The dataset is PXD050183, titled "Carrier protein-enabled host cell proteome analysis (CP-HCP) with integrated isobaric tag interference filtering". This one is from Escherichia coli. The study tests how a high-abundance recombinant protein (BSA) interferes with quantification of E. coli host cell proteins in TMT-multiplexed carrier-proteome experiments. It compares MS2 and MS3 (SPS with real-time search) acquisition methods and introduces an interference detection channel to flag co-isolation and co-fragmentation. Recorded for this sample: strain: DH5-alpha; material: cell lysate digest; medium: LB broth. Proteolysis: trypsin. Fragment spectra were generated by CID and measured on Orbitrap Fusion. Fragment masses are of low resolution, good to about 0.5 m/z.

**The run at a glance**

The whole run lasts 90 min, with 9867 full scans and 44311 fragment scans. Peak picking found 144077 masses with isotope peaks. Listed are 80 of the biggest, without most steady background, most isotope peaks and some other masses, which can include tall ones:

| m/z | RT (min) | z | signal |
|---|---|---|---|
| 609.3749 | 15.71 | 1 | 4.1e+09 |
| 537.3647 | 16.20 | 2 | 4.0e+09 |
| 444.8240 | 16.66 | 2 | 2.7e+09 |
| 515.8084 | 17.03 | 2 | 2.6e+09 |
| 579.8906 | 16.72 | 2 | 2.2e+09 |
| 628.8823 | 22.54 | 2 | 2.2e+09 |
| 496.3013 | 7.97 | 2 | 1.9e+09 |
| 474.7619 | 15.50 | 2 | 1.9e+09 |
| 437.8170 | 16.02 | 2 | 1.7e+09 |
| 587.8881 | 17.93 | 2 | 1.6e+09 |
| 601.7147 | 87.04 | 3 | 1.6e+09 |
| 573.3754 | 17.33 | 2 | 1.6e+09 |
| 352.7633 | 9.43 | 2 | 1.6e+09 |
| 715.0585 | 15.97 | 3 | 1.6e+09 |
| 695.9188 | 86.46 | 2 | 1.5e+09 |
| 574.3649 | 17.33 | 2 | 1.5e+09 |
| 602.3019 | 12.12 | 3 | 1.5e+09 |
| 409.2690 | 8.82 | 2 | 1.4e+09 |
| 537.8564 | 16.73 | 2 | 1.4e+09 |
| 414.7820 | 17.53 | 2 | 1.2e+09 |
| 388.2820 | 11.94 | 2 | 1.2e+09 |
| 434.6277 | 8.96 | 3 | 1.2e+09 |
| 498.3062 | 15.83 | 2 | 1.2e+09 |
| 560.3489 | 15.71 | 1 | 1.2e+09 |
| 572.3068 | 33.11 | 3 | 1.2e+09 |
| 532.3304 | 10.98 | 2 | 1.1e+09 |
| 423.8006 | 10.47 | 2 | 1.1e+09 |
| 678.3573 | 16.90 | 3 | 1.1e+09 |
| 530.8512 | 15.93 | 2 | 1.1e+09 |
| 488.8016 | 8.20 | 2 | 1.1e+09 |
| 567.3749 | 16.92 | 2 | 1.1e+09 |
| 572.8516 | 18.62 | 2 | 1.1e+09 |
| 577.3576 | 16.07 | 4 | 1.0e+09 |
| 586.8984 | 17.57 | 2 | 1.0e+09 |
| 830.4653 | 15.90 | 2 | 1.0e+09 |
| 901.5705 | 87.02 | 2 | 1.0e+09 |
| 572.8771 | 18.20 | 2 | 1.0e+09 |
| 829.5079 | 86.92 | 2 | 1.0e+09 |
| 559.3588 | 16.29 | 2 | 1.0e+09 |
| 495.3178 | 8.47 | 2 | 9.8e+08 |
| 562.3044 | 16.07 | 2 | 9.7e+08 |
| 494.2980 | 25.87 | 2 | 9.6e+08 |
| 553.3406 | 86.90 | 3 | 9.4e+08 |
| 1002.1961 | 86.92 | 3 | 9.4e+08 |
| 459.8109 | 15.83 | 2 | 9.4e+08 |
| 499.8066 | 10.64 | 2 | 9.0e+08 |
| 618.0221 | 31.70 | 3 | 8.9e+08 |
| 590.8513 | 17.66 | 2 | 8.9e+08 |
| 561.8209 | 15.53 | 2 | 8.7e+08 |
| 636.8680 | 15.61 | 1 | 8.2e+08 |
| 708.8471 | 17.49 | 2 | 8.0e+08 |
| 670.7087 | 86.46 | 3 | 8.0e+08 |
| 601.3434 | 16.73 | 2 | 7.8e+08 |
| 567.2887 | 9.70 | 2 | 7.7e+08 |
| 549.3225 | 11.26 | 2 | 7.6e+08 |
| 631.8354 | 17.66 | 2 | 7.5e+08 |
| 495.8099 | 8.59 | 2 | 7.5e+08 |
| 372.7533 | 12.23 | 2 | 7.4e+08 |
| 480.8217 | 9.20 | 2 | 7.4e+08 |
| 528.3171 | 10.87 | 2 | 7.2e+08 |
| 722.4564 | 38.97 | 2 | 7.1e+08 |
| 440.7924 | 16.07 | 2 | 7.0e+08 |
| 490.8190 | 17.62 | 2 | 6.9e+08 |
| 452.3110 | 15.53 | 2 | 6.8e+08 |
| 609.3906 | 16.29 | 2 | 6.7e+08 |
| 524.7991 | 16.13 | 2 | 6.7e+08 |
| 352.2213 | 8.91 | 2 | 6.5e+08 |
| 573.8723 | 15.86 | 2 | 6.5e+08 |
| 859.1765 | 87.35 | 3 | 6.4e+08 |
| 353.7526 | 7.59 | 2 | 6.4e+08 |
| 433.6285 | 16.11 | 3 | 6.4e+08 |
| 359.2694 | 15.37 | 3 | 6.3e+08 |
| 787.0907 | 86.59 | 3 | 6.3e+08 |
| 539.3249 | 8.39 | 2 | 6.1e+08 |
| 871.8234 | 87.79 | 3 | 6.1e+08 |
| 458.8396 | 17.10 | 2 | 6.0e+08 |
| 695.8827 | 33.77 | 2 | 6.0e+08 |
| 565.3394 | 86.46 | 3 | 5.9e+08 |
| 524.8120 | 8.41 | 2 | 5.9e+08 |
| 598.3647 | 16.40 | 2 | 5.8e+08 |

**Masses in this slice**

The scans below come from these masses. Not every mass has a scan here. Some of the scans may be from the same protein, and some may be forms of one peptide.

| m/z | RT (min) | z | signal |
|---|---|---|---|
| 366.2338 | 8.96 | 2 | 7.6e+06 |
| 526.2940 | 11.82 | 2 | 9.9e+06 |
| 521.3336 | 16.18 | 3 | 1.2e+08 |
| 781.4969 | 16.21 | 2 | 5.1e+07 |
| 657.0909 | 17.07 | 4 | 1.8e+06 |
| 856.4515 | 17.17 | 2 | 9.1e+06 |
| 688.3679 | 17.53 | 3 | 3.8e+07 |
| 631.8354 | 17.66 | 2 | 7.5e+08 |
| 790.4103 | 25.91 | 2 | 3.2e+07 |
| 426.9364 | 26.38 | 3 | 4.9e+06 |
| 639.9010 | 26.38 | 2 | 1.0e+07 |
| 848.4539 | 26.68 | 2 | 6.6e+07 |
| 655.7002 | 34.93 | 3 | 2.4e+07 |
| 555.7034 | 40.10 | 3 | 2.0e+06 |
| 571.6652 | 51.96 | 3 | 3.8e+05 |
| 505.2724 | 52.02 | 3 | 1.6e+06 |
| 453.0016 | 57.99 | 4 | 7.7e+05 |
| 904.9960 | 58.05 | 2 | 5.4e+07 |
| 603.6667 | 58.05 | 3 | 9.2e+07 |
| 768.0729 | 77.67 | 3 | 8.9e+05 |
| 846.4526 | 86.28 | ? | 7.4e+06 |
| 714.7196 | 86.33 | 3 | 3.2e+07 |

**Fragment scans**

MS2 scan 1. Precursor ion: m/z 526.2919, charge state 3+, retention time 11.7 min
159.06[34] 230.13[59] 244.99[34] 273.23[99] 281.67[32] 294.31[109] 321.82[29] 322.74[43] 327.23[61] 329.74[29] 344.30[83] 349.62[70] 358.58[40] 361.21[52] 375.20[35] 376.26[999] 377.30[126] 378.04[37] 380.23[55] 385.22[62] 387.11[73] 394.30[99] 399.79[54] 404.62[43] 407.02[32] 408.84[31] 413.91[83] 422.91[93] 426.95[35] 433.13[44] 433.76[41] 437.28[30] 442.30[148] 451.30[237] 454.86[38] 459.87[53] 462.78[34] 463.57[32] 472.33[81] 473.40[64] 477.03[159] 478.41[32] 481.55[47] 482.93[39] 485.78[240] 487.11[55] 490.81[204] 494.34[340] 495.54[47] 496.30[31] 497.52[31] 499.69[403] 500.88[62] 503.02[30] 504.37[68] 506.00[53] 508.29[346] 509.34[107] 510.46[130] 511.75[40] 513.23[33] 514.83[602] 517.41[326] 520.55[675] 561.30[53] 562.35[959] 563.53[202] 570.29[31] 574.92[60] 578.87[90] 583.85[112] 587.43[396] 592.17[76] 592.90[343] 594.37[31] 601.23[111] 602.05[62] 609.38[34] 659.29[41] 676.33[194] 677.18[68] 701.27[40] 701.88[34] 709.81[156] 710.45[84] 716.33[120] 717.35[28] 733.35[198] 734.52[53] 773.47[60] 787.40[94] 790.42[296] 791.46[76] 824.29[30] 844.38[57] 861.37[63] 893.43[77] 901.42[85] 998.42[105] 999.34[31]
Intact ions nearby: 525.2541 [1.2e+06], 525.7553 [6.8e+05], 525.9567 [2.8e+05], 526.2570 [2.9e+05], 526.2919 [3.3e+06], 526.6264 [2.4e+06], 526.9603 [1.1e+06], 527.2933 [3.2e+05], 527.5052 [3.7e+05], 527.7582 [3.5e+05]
Call: NK(+229.16)DEAGGNWK(+229.16)
Conf.: confident
Protein: UPF0337 protein YjbJ (yjbJ, P68207)
Peaks accounted for: 159.06: imm W, 294.31: b3 2+, 376.26: y1, 377.30: y1 isotope, 394.30: b5 2+, 413.91: b6-H2O 2+, 422.91: b6 2+, 442.30: b7-H2O 2+, 451.30: b7 2+, 472.33: b2, 499.69: b8-H2O 2+ or b8-NH3 2+, 508.29: b8 2+, 520.55: prec-H2O 3+, 562.35: y2, 563.53: y2 isotope, 570.29: b3-NH3, 587.43: b3, 601.23: b9 2+, 676.33: y3, 677.18: y3 isotope, 716.33: b4, 717.35: b4 isotope, 733.35: y4, 734.52: y4 isotope, 787.40: b5, 790.42: y5, 791.46: y5 isotope, 844.38: b6, 861.37: y6, 901.42: b7, 998.42: b8-NH3, 999.34: b8-NH3 isotope

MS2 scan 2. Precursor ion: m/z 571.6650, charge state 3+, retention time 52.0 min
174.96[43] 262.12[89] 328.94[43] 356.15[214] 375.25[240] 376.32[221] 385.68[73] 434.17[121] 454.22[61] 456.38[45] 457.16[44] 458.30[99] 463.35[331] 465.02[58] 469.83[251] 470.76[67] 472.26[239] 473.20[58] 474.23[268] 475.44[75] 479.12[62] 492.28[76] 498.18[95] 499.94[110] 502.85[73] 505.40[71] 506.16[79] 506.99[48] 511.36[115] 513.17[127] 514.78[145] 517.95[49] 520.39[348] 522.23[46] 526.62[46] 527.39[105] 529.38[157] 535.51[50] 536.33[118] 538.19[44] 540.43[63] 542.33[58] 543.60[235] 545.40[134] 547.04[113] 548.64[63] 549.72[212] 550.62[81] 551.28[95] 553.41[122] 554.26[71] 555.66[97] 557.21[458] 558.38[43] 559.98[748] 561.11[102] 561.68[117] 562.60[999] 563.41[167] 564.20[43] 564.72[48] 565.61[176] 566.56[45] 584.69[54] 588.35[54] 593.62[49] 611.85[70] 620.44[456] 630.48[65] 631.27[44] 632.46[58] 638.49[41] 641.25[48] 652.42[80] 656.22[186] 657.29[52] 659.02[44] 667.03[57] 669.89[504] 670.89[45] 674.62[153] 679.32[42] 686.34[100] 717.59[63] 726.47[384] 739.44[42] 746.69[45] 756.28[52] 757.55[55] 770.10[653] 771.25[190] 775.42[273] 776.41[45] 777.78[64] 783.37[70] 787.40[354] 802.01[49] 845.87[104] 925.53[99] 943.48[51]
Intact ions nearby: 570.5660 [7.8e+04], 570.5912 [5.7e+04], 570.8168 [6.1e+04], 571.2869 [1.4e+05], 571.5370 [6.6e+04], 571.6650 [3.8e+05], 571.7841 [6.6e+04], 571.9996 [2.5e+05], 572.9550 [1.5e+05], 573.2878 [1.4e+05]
Call: (+229.16)-IDVVNPATEAVISR
Conf.: confident
Protein: Lactaldehyde dehydrogenase (aldA, P25553)
Peaks accounted for: 174.96: y1, 262.12: y2, 375.25: y3, 458.30: b2, 463.35: y9-H2O 2+, 469.83: b7 2+, 472.26: y9 2+, 474.23: y4, 511.36: b8-H2O 2+, 520.39: b8 2+, 529.38: y10 2+ or a3, 545.40: y5, 557.21: b3, 558.38: b3 isotope, 565.61: prec-H2O 3+, 620.44: b10 2+, 656.22: b4 or y6-H2O, 669.89: b11 2+, 686.34: y13 2+, 726.47: b12 2+, 770.10: b13 2+, 775.42: y7, 776.41: y7 isotope, 943.48: y9

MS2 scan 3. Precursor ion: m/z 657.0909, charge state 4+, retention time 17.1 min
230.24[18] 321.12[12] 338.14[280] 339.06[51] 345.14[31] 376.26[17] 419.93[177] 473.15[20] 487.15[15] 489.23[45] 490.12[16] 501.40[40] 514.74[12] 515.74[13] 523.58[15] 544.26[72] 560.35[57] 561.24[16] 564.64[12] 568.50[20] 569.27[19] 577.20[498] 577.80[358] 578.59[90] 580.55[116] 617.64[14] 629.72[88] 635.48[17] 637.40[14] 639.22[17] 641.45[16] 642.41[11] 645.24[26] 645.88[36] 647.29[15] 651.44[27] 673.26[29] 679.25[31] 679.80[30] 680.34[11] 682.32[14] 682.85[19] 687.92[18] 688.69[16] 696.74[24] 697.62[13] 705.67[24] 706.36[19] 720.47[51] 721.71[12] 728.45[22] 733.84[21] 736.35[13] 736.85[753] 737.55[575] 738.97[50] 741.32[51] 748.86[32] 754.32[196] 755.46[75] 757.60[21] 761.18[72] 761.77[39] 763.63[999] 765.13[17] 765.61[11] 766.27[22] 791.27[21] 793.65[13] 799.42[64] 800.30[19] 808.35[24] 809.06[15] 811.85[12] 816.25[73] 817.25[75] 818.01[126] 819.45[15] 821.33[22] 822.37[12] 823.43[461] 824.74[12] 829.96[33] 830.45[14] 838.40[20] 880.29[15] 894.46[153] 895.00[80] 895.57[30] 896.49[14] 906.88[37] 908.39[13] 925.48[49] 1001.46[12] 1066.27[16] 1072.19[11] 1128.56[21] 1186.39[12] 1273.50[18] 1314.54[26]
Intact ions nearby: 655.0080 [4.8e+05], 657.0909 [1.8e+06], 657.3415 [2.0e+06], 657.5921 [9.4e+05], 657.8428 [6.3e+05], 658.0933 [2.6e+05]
Call: (+229.16)-DQAEK(+229.16)EVVDWETRNEYR
Conf.: confident
Protein: UPF0337 protein YjbJ (yjbJ, P68207)
Peaks accounted for: 338.14: y2, 345.14: b1, 419.93: y6 2+, 544.26: b3, 577.20: y8 2+, 580.55: b6 2+, 629.72: b7 2+, 673.26: b4, 733.84: y11 2+, 736.85: b9 2+, 763.63: b15 3+, 818.01: b16 3+, 829.96: b10 2+, 838.40: y6, 894.46: b11 2+

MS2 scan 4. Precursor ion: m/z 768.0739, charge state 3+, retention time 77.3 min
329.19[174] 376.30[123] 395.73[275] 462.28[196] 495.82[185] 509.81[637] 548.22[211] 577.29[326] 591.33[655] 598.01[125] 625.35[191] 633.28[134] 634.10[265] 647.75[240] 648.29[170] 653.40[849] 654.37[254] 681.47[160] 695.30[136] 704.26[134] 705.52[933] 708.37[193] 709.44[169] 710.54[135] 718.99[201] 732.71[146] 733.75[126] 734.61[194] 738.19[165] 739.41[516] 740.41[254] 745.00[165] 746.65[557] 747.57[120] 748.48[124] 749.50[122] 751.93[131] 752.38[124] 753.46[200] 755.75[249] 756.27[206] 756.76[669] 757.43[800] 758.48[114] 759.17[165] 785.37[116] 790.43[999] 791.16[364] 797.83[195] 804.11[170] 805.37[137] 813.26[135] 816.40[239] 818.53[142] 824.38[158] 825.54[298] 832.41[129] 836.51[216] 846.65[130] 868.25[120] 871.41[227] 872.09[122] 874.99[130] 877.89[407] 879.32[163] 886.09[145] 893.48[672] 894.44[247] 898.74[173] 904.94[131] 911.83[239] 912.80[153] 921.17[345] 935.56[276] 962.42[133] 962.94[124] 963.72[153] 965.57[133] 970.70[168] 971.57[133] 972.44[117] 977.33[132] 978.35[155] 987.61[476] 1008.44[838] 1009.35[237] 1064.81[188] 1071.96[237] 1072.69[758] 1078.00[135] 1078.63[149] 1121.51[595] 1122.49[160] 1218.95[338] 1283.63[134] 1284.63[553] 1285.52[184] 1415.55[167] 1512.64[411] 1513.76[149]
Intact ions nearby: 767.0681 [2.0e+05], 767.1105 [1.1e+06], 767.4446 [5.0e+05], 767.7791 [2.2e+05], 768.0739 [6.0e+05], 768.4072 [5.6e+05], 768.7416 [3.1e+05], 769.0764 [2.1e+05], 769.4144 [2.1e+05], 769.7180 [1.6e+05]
Call: (+229.16)-VPVQHPMYIDGQFVTWR
Conf.: confident
Protein: Lactaldehyde dehydrogenase (aldA, P25553)
Peaks accounted for: 329.19: b1, 395.73: b5 2+, 462.28: y3, 509.81: b7 2+, 591.33: b8 2+, 625.35: a4, 647.75: b9 2+, 653.40: b4, 654.37: b4 isotope, 705.52: b10 2+, 708.37: y5, 756.76: y12 2+, 790.43: b5, 797.83: b12 2+, 825.54: y13 2+, 836.51: y6, 871.41: b13 2+, 893.48: y7, 894.44: y7 isotope, 921.17: b14 2+, 987.61: y16 2+, 1008.44: y8, 1009.35: y8 isotope, 1121.51: y9, 1122.49: y9 isotope, 1284.63: y10, 1285.52: y10 isotope, 1415.55: y11, 1512.64: y12, 1513.76: y12 isotope

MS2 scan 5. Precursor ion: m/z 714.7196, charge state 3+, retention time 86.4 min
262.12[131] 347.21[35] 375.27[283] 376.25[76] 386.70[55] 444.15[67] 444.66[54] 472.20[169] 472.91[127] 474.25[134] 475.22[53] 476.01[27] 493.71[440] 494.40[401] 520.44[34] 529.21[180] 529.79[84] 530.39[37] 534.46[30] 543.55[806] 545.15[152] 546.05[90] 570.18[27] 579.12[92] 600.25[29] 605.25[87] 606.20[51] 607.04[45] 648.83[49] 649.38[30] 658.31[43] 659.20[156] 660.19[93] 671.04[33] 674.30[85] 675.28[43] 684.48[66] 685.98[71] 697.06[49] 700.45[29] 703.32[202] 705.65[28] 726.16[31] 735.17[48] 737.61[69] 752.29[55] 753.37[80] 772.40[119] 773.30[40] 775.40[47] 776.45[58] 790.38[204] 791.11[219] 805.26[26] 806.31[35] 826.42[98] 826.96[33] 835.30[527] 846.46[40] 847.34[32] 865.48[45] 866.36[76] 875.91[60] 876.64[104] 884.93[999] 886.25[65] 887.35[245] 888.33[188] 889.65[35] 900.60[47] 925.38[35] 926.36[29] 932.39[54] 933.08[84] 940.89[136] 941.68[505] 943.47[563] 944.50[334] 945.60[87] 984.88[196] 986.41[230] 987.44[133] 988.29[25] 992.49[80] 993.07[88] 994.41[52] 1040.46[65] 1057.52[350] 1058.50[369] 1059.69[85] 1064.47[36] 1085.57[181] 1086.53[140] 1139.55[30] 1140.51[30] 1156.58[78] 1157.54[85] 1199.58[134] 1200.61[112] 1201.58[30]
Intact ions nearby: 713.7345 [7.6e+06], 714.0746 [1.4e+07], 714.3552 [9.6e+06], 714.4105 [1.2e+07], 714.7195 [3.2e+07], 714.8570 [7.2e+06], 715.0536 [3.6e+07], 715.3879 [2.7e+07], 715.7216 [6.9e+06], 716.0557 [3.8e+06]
Against scan 2, this peptide measures about 429.16 Da heavier. Shared peaks include scan 2's y2, y3, y4, y5, y7, y9, y9 2+ and y13 2+. Shifted by that mass, divided by the ion's charge: that scan's b2 to 887.35 (b6 here), b3 to 986.41 (b7 here), b11 2+ to 884.93 (b15 2+ here), b12 2+ to 940.89 (b16 2+ here).
Call: (+229.16)-GDAWIDVVNPATEAVISR
Conf.: confident
Protein: Lactaldehyde dehydrogenase (aldA, P25553)
Peaks accounted for: 262.12: y2, 375.27: y3, 376.25: y3 isotope, 472.20: y9 2+, 474.25: y4, 475.22: y4 isotope, 493.71: b7 2+, 529.21: y10 2+, 545.15: y5, 579.12: y11 2+, 600.25: b9 2+, 648.83: b10 2+, 659.20: b4, 674.30: y6, 685.98: y13 2+, 772.40: b5, 773.30: b5 isotope, 775.40: y7, 790.38: b13-H2O 2+, 835.30: y15 2+ or b14 2+, 846.46: y8, 884.93: b15 2+, 887.35: b6, 940.89: b16 2+, 943.47: y9, 944.50: y9 isotope, 986.41: b7, 987.44: b7 isotope, 1057.52: y10, 1085.57: b8, 1086.53: b8 isotope, 1139.55: y11-NH3, 1156.58: y11, 1199.58: b9, 1200.61: b9 isotope

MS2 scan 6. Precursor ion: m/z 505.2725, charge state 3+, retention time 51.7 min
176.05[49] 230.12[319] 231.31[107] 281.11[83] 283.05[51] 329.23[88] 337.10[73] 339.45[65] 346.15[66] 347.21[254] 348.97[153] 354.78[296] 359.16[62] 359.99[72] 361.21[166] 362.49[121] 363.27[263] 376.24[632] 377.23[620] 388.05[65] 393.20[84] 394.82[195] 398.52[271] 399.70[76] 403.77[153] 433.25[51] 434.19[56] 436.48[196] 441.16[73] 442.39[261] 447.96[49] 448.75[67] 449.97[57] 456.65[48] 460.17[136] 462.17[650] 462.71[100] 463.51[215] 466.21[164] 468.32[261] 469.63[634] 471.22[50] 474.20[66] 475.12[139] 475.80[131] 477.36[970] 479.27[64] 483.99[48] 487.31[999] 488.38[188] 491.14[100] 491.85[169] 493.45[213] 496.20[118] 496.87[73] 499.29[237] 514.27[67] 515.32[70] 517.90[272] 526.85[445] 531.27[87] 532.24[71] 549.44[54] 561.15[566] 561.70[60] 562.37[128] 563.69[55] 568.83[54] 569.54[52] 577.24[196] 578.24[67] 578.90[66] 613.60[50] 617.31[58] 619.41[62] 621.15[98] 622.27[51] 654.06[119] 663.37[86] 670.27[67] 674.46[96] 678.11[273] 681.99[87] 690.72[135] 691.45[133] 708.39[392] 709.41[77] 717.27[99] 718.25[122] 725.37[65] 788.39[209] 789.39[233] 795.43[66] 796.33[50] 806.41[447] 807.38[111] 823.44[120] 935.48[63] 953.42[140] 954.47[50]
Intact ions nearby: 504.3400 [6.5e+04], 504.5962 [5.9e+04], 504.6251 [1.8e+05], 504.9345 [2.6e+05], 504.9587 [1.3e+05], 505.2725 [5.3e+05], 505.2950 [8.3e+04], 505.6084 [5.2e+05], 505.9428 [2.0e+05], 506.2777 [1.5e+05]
Against scan 4, the neutral mass is about 788.40 Da lighter. Shared peaks include scan 4's y3 and y5. Shifted by that mass, divided by the ion's charge: that scan's b12 2+ to 403.77 (b5 2+ here), b13 2+ to 477.36 (b6 2+ here), b14 2+ to 526.85 (b7 2+ here).
Call: (+229.16)-YIDGQFVTWR
Conf.: confident
Protein: Lactaldehyde dehydrogenase (aldA, P25553)
Peaks accounted for: 281.11: y4 2+, 354.78: y5 2+, 361.21: y2, 393.20: b1, 394.82: b5-H2O 2+, 403.77: b5 2+, 462.17: y3, 468.32: b6-H2O 2+, 477.36: b6 2+, 499.29: prec-H2O 3+, 517.90: b7-H2O 2+, 526.85: b7 2+, 561.15: y4 or y9 2+, 577.24: b8 2+, 621.15: b3, 622.27: b3 isotope, 678.11: b4, 708.39: y5, 709.41: y5 isotope, 806.41: b5, 807.38: b5 isotope, 953.42: b6, 954.47: b6 isotope

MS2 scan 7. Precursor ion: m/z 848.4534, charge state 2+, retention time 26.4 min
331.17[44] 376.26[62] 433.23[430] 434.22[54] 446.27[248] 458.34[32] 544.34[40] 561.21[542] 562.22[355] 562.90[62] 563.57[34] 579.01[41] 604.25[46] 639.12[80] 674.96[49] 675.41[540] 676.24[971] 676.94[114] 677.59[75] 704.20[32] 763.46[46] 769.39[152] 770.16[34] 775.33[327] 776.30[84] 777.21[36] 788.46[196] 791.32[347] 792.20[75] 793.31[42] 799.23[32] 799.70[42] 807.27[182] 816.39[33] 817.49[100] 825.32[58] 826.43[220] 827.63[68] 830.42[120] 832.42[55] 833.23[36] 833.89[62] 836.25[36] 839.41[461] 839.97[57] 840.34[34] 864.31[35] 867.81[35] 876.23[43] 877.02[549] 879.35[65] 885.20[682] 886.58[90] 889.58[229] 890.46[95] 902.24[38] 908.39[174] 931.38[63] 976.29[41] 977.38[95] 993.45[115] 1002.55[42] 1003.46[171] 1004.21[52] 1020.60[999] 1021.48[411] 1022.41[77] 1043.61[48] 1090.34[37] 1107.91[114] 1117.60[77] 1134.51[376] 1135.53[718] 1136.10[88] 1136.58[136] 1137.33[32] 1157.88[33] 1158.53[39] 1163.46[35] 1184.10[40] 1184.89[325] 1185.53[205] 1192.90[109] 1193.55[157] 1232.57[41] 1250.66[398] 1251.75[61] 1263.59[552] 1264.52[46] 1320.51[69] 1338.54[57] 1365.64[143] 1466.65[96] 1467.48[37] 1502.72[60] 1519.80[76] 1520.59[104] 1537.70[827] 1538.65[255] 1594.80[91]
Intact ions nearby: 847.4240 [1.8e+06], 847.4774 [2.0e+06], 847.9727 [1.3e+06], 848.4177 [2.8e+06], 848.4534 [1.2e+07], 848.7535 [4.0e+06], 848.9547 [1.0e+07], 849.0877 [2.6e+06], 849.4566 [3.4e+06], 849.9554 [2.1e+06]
Call: (+229.16)-TDDDMTIIEGK(+229.16)
Conf.: confident
Protein: UPF0337 protein YjbJ (yjbJ, P68207)
Peaks accounted for: 331.17: b1, 376.26: y1, 433.23: y2, 434.22: y2 isotope, 446.27: b2, 544.34: y3-H2O, 561.21: b3, 675.41: y4, 676.24: b4, 788.46: y5, 807.27: b5, 839.41: prec-H2O 2+, 889.58: y6, 890.46: y6 isotope, 908.39: b6, 993.45: a7, 1002.55: y7-H2O, 1003.46: b7-H2O, 1020.60: y7, 1117.60: y8-H2O, 1134.51: b8, 1135.53: y8, 1232.57: y9-H2O, 1250.66: y9, 1251.75: y9 isotope, 1263.59: b9, 1264.52: b9 isotope, 1320.51: b10, 1365.64: y10

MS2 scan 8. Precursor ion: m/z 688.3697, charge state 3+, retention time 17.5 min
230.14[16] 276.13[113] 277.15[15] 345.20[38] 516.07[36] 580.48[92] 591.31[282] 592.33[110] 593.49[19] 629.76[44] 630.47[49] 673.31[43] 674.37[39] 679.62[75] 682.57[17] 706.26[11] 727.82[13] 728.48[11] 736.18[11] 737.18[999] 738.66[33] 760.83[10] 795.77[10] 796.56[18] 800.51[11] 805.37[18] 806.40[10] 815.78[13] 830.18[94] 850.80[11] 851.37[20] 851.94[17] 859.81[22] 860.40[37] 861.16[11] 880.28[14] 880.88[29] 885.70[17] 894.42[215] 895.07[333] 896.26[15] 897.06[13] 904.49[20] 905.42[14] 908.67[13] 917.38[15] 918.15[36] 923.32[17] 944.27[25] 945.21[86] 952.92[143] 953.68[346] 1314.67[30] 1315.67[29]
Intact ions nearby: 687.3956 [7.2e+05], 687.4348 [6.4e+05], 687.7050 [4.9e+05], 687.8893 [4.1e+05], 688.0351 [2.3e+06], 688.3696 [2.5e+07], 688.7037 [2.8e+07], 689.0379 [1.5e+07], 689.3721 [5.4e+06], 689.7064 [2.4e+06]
Compared with scan 3, this peptide measures about 562.25 Da lighter. Shared peaks include that scan's b1, b4, b6 2+, b7 2+, b9 2+, b10 2+ and b11 2+. Moved by the same mass: scan 3's y6 to 276.13 (y2 here).
Call: (+229.16)-DQAEK(+229.16)EVVDWETR
Conf.: confident
Protein: UPF0337 protein YjbJ (yjbJ, P68207)
Peaks accounted for: 276.13: y2, 345.20: b1, 580.48: b6 2+, 591.31: y4, 592.33: y4 isotope, 629.76: b7 2+, 673.31: b4, 679.62: b8 2+, 737.18: b9 2+, 830.18: b10 2+, 860.40: y12 2+, 894.42: b11 2+, 904.49: y7, 905.42: y7 isotope, 945.21: b12 2+

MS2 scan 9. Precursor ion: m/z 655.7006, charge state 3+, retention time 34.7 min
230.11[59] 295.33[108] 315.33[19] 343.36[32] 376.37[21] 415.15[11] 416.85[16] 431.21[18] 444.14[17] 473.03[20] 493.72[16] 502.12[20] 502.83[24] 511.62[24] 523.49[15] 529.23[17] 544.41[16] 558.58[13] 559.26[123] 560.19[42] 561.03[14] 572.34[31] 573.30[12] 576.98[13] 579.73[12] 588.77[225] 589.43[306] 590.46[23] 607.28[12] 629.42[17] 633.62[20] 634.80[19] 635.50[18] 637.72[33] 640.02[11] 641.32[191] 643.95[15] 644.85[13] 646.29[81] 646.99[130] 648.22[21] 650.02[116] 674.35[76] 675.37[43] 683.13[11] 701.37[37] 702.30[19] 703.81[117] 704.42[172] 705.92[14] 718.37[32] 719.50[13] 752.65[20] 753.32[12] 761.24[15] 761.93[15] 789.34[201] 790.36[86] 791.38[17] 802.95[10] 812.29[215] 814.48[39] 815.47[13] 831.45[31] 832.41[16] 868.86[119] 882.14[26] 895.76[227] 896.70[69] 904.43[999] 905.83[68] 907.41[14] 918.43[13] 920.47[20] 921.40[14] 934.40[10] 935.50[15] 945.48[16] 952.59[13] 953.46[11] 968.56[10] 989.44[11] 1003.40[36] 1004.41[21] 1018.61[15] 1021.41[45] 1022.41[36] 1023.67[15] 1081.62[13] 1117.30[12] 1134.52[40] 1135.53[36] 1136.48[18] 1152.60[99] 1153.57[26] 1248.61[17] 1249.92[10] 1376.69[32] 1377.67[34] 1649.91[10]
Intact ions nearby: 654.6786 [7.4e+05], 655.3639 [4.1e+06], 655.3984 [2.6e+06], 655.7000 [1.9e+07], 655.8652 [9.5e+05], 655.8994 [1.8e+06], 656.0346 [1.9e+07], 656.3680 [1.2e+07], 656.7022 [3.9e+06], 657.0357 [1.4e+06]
Call: (+229.16)-LTDDDMTIIEGK(+229.16)R
Conf.: confident
Protein: UPF0337 protein YjbJ (yjbJ, P68207)
Peaks accounted for: 295.33: y3 2+, 343.36: b1, 559.26: b3, 560.19: b3 isotope, 572.34: y3-NH3, 573.30: y3-NH3 isotope, 588.77: y8 2+, 589.43: y3, 590.46: y3 isotope, 646.29: y9 2+ or a4, 650.02: prec-H2O 3+, 674.35: b4, 675.37: b4 isotope, 701.37: y4-NH3, 702.30: y4-NH3 isotope, 703.81: y10 2+, 718.37: y4, 719.50: y4 isotope, 789.34: b5, 790.36: b5 isotope, 812.29: y12 2+, 814.48: y5-NH3, 815.47: y5-NH3 isotope, 831.45: y5, 832.41: y5 isotope, 895.76: b12 2+, 920.47: b6, 921.40: b6 isotope, 1003.40: b7-H2O, 1004.41: b7-H2O isotope, 1021.41: b7, 1022.41: b7 isotope, 1134.52: b8, 1135.53: b8 isotope, 1376.69: b10, 1377.67: b10 isotope

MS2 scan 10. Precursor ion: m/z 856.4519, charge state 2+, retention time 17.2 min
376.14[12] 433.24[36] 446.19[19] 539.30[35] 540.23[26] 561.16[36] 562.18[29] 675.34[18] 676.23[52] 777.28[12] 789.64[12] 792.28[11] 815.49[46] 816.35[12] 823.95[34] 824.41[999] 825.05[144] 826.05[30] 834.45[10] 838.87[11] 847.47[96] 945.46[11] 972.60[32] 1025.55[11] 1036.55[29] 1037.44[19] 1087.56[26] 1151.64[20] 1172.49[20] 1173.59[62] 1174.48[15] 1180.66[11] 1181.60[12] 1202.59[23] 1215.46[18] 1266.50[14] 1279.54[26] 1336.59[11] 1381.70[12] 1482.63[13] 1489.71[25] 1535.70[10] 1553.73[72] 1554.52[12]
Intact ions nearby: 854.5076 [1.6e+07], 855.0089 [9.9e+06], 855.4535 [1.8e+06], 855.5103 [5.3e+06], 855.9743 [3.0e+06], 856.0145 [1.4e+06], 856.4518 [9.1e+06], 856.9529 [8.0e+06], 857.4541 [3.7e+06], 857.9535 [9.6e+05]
Against scan 7, this peptide measures about 16.00 Da heavier. The peaks in common include that scan's b2, b3, b4, y2 and y4. Shifted by that mass: scan 7's b9 to 1279.54, b10 to 1336.59, y7 to 1036.55.
Call: (+229.16)-TDDDM(+15.99)TIIEGK(+229.16)
Conf.: fairly confident
Protein: UPF0337 protein YjbJ (yjbJ, P68207)
Peaks accounted for: 433.24: y2, 446.19: b2, 561.16: b3, 675.34: y4, 676.23: b4, 847.47: prec-H2O 2+, 1036.55: y7, 1279.54: b9, 1336.59: b10

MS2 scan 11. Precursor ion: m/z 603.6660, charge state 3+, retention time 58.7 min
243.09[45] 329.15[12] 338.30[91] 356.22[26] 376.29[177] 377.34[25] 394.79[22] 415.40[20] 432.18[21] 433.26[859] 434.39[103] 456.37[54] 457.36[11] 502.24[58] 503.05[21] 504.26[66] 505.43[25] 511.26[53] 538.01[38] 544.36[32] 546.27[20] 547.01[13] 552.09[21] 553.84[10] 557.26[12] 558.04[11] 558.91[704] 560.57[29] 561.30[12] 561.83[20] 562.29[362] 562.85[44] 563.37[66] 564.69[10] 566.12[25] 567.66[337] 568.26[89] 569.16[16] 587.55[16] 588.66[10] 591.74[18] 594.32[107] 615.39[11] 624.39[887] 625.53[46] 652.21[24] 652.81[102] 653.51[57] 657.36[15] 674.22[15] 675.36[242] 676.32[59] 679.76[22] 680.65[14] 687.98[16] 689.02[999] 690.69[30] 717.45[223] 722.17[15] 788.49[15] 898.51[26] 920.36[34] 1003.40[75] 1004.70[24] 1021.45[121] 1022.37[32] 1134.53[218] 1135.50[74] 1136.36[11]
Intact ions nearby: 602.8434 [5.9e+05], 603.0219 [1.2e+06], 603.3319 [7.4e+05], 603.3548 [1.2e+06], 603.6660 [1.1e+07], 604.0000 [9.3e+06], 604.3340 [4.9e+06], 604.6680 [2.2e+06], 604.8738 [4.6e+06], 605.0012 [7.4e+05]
Compared with scan 7, this peptide measures about 113.08 Da heavier. Recurring here: scan 7's y1, y2 and y4. Moved by the same mass: scan 7's b5 to 920.36 (b6 here), b6 to 1021.45 (b7 here).
Call: (+229.16)-LTDDDMTIIEGK(+229.16)
Conf.: confident
Protein: UPF0337 protein YjbJ (yjbJ, P68207)
Peaks accounted for: 338.30: y4 2+, 376.29: y1, 377.34: y1 isotope, 394.79: y5 2+, 433.26: y2, 434.39: y2 isotope, 544.36: y3-H2O, 558.91: b8-H2O 2+, 562.29: y3, 567.66: b8 2+, 624.39: b9 2+, 675.36: y4, 676.32: y4 isotope, 679.76: b10-H2O 2+, 689.02: b10 2+, 717.45: b11 2+, 920.36: b6, 1003.40: b7-H2O, 1021.45: b7, 1022.37: b7 isotope, 1134.53: b8

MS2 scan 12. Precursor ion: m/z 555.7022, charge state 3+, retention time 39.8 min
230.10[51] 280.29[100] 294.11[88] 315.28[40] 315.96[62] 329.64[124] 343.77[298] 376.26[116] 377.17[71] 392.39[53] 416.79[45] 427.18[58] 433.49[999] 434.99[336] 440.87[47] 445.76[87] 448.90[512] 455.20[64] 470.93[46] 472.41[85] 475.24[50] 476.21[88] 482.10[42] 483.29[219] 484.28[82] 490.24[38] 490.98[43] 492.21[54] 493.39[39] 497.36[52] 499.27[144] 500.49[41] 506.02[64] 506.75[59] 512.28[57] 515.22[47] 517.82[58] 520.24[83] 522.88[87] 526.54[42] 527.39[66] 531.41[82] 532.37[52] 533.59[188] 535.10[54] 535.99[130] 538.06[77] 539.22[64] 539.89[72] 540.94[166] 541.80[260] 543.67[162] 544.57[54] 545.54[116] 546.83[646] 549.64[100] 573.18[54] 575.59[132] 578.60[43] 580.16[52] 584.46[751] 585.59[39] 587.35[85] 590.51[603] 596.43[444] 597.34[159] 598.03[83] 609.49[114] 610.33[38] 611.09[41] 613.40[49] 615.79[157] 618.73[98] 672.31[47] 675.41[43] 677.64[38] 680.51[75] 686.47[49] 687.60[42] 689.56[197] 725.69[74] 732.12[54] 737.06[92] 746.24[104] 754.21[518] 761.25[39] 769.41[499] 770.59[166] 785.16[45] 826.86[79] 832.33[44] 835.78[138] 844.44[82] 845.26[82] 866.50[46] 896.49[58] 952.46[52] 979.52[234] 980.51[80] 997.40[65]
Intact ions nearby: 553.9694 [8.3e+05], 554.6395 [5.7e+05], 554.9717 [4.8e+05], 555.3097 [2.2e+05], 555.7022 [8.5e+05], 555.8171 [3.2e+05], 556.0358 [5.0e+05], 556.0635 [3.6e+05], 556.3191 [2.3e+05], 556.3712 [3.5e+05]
Call: (+229.16)-K(+229.16)VPLPVTPSLR
Conf.: confident
Protein: Probable L,D-transpeptidase ErfK/SrfK (erfK, P39176)
Peaks accounted for: 343.77: b2 2+, 448.90: b4 2+, 472.41: y4, 539.89: y10 2+, 546.83: b6 2+, 587.35: b1, 672.31: y6, 686.47: b2, 689.56: b9 2+, 737.06: b10-H2O 2+, 746.24: b10 2+, 769.41: y7, 770.59: y7 isotope, 896.49: b4, 979.52: y9, 980.51: y9 isotope

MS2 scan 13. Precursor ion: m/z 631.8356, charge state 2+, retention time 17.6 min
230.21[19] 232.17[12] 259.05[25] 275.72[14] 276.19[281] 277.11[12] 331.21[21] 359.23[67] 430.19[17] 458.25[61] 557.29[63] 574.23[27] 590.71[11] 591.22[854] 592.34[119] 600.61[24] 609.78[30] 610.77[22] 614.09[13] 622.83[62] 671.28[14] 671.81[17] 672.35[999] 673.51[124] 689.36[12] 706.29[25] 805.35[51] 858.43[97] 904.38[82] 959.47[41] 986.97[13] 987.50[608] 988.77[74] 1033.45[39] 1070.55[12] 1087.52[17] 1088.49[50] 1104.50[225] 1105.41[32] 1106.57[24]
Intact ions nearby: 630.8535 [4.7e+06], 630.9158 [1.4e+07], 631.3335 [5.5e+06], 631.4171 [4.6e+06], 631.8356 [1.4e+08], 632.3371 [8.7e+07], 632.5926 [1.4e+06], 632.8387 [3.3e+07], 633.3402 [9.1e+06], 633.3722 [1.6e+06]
Against scan 8, this peptide measures about 800.43 Da lighter. Recurring here: that scan's y2, y4 and y7.
Call: (+229.16)-EVVDWETR
Conf.: confident
Protein: UPF0337 protein YjbJ (yjbJ, P68207)
Peaks accounted for: 259.05: y2-NH3, 276.19: y2, 331.21: a1, 359.23: b1, 458.25: b2, 557.29: b3, 574.23: y4-NH3, 591.22: y4, 592.34: y4 isotope, 622.83: prec-H2O 2+, 672.35: b4, 673.51: b4 isotope, 706.29: y5, 805.35: y6, 858.43: b5, 904.38: y7, 959.47: a6, 987.50: b6, 1070.55: b7-H2O, 1088.49: b7

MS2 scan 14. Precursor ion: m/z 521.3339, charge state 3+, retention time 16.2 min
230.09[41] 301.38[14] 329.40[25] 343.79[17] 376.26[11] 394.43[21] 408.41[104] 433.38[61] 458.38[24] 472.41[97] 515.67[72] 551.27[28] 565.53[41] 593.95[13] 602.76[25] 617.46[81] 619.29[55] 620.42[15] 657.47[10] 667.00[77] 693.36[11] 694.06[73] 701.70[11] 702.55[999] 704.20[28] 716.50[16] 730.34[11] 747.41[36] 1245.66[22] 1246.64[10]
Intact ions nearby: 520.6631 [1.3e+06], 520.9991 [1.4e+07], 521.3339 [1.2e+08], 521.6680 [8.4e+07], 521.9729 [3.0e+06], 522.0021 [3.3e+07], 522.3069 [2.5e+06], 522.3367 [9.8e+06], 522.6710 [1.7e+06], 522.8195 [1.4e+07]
Call: (+229.16)-VK(+229.16)EQWGK(+229.16)
Conf.: confident
Protein: UPF0337 protein YjbJ (yjbJ, P68207)
Peaks accounted for: 329.40: b1, 376.26: y1, 408.41: b3 2+, 433.38: y2, 472.41: b4 2+, 515.67: prec-H2O 3+, 565.53: b5 2+, 617.46: y6 2+, 619.29: y3, 620.42: y3 isotope, 747.41: y4

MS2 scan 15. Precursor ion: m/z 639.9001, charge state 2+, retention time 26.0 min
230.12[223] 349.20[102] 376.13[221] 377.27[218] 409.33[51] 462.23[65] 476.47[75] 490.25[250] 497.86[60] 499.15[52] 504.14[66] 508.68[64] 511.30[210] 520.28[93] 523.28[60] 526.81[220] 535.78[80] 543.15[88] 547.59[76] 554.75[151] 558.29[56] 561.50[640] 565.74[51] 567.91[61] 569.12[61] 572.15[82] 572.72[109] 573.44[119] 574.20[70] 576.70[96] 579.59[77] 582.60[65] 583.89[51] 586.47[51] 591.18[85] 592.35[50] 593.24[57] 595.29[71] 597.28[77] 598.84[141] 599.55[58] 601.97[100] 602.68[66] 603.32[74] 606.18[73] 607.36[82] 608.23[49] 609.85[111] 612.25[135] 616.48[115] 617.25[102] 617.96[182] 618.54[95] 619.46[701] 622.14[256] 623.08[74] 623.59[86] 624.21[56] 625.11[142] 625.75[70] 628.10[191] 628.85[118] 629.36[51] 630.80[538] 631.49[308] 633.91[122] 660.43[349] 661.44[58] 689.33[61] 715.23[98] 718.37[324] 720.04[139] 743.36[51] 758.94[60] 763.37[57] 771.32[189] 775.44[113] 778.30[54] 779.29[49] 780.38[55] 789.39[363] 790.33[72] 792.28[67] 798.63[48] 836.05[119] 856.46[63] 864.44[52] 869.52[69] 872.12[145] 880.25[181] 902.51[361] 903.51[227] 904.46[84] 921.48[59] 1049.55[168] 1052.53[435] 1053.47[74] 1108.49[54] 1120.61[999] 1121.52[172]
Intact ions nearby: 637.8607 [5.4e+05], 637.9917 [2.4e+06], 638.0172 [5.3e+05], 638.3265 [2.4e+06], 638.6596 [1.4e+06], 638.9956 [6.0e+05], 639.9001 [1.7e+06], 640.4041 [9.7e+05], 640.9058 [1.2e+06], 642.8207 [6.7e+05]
Call: (+229.16)-FLGLENK(+229.16)
Conf.: fairly confident
Protein: GDP-mannose 4,6-dehydratase (gmd, A0A9Q6ZH61)
Peaks accounted for: 349.20: a1, 376.13: y1, 462.23: a2, 490.25: y2 or b2, 619.46: y3, 630.80: prec-H2O 2+, 660.43: b4, 661.44: b4 isotope, 771.32: b5-H2O or y5-H2O, 789.39: y5, 790.33: y5 isotope, 902.51: y6

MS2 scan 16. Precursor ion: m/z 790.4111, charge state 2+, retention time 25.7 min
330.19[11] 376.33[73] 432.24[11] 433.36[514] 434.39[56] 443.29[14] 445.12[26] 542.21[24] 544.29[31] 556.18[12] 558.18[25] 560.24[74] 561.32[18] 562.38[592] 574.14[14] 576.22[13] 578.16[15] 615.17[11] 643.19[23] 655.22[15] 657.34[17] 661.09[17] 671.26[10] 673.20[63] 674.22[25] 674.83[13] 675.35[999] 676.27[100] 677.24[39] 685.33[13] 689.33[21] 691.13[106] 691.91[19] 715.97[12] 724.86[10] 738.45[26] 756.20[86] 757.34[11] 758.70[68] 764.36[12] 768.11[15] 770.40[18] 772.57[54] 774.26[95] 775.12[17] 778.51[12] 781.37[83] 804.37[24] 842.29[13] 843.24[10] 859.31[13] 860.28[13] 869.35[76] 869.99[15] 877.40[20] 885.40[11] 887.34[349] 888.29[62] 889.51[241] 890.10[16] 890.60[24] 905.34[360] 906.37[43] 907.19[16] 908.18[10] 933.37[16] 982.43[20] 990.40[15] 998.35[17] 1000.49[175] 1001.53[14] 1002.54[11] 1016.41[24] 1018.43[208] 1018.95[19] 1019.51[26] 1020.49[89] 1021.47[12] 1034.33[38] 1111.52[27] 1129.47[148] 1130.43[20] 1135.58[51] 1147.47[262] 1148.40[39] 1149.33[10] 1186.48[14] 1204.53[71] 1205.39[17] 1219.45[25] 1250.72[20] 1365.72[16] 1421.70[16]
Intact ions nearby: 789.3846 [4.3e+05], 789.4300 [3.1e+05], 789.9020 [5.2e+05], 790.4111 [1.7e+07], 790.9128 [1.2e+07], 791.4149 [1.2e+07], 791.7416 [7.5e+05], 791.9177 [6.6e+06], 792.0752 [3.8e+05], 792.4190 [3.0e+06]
Against scan 11, this peptide measures about 229.17 Da lighter. Recurring here: scan 11's y1, y2, y3 and y4. Moved by the same mass: that scan's b6 to 691.13, b8 to 905.34.
Call: LTDDDMTIIEGK(+229.16)
Conf.: confident
Protein: UPF0337 protein YjbJ (yjbJ, P68207)
Peaks accounted for: 376.33: y1, 433.36: y2, 434.39: y2 isotope, 445.12: b4, 542.21: b5-H2O, 544.29: y3-H2O, 560.24: b5, 561.32: b5 isotope, 562.38: y3, 673.20: b6-H2O, 674.22: b6-H2O isotope, 675.35: y4, 676.27: y4 isotope, 691.13: b6, 774.26: b7-H2O, 775.12: b7-H2O isotope, 781.37: prec-H2O 2+, 877.40: a8, 887.34: b8-H2O, 888.29: b8-H2O isotope, 889.51: y6, 905.34: b8, 906.37: b8 isotope, 1000.49: b9-H2O, 1001.53: b9-H2O isotope, 1018.43: b9, 1020.49: y7, 1021.47: y7 isotope, 1129.47: b10-H2O, 1130.43: b10-H2O isotope, 1135.58: y8, 1147.47: b10, 1148.40: b10 isotope, 1204.53: b11, 1205.39: b11 isotope

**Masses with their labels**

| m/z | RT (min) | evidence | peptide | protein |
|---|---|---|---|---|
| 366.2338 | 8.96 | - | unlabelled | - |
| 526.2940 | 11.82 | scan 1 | NK(+229.16)DEAGGNWK(+229.16) | yjbJ |
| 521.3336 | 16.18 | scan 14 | (+229.16)-VK(+229.16)EQWGK(+229.16) | yjbJ |
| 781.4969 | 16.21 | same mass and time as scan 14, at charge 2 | (+229.16)-VK(+229.16)EQWGK(+229.16) | yjbJ |
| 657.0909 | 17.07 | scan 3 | (+229.16)-DQAEK(+229.16)EVVDWETRNEYR | yjbJ |
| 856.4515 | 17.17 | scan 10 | (+229.16)-TDDDM(+15.99)TIIEGK(+229.16) | yjbJ |
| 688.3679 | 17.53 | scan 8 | (+229.16)-DQAEK(+229.16)EVVDWETR | yjbJ |
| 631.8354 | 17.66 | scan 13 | (+229.16)-EVVDWETR | yjbJ |
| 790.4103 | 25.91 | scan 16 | LTDDDMTIIEGK(+229.16) | yjbJ |
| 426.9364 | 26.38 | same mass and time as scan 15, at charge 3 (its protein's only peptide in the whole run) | (+229.16)-FLGLENK(+229.16) | gmd (rests on one peptide) |
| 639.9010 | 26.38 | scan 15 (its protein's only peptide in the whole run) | (+229.16)-FLGLENK(+229.16) | gmd (rests on one peptide) |
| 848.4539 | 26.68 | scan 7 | (+229.16)-TDDDMTIIEGK(+229.16) | yjbJ |
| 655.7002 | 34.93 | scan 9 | (+229.16)-LTDDDMTIIEGK(+229.16)R | yjbJ |
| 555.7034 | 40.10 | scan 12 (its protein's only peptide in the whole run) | (+229.16)-K(+229.16)VPLPVTPSLR | erfK (rests on one peptide) |
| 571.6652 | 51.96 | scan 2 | (+229.16)-IDVVNPATEAVISR | aldA |
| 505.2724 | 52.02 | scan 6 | (+229.16)-YIDGQFVTWR | aldA |
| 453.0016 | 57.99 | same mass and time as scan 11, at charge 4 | (+229.16)-LTDDDMTIIEGK(+229.16) | yjbJ |
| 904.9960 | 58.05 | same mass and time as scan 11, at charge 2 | (+229.16)-LTDDDMTIIEGK(+229.16) | yjbJ |
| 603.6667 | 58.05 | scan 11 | (+229.16)-LTDDDMTIIEGK(+229.16) | yjbJ |
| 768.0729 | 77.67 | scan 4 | (+229.16)-VPVQHPMYIDGQFVTWR | aldA |
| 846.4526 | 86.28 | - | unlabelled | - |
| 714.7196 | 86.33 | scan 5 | (+229.16)-GDAWIDVVNPATEAVISR | aldA |

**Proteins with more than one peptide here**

- Scans 1, 3, 7, 8, 9, 10, 11, 13, 14 and 16: 8 peptides of UPF0337 protein YjbJ (yjbJ, P68207). These scans cover residues 2-11, 17-36 and 52-68 of its 69 residues.
- Scans 2, 4, 5 and 6: 4 peptides of Lactaldehyde dehydrogenase (aldA, P25553). These scans cover residues 3-37 of its 479 residues.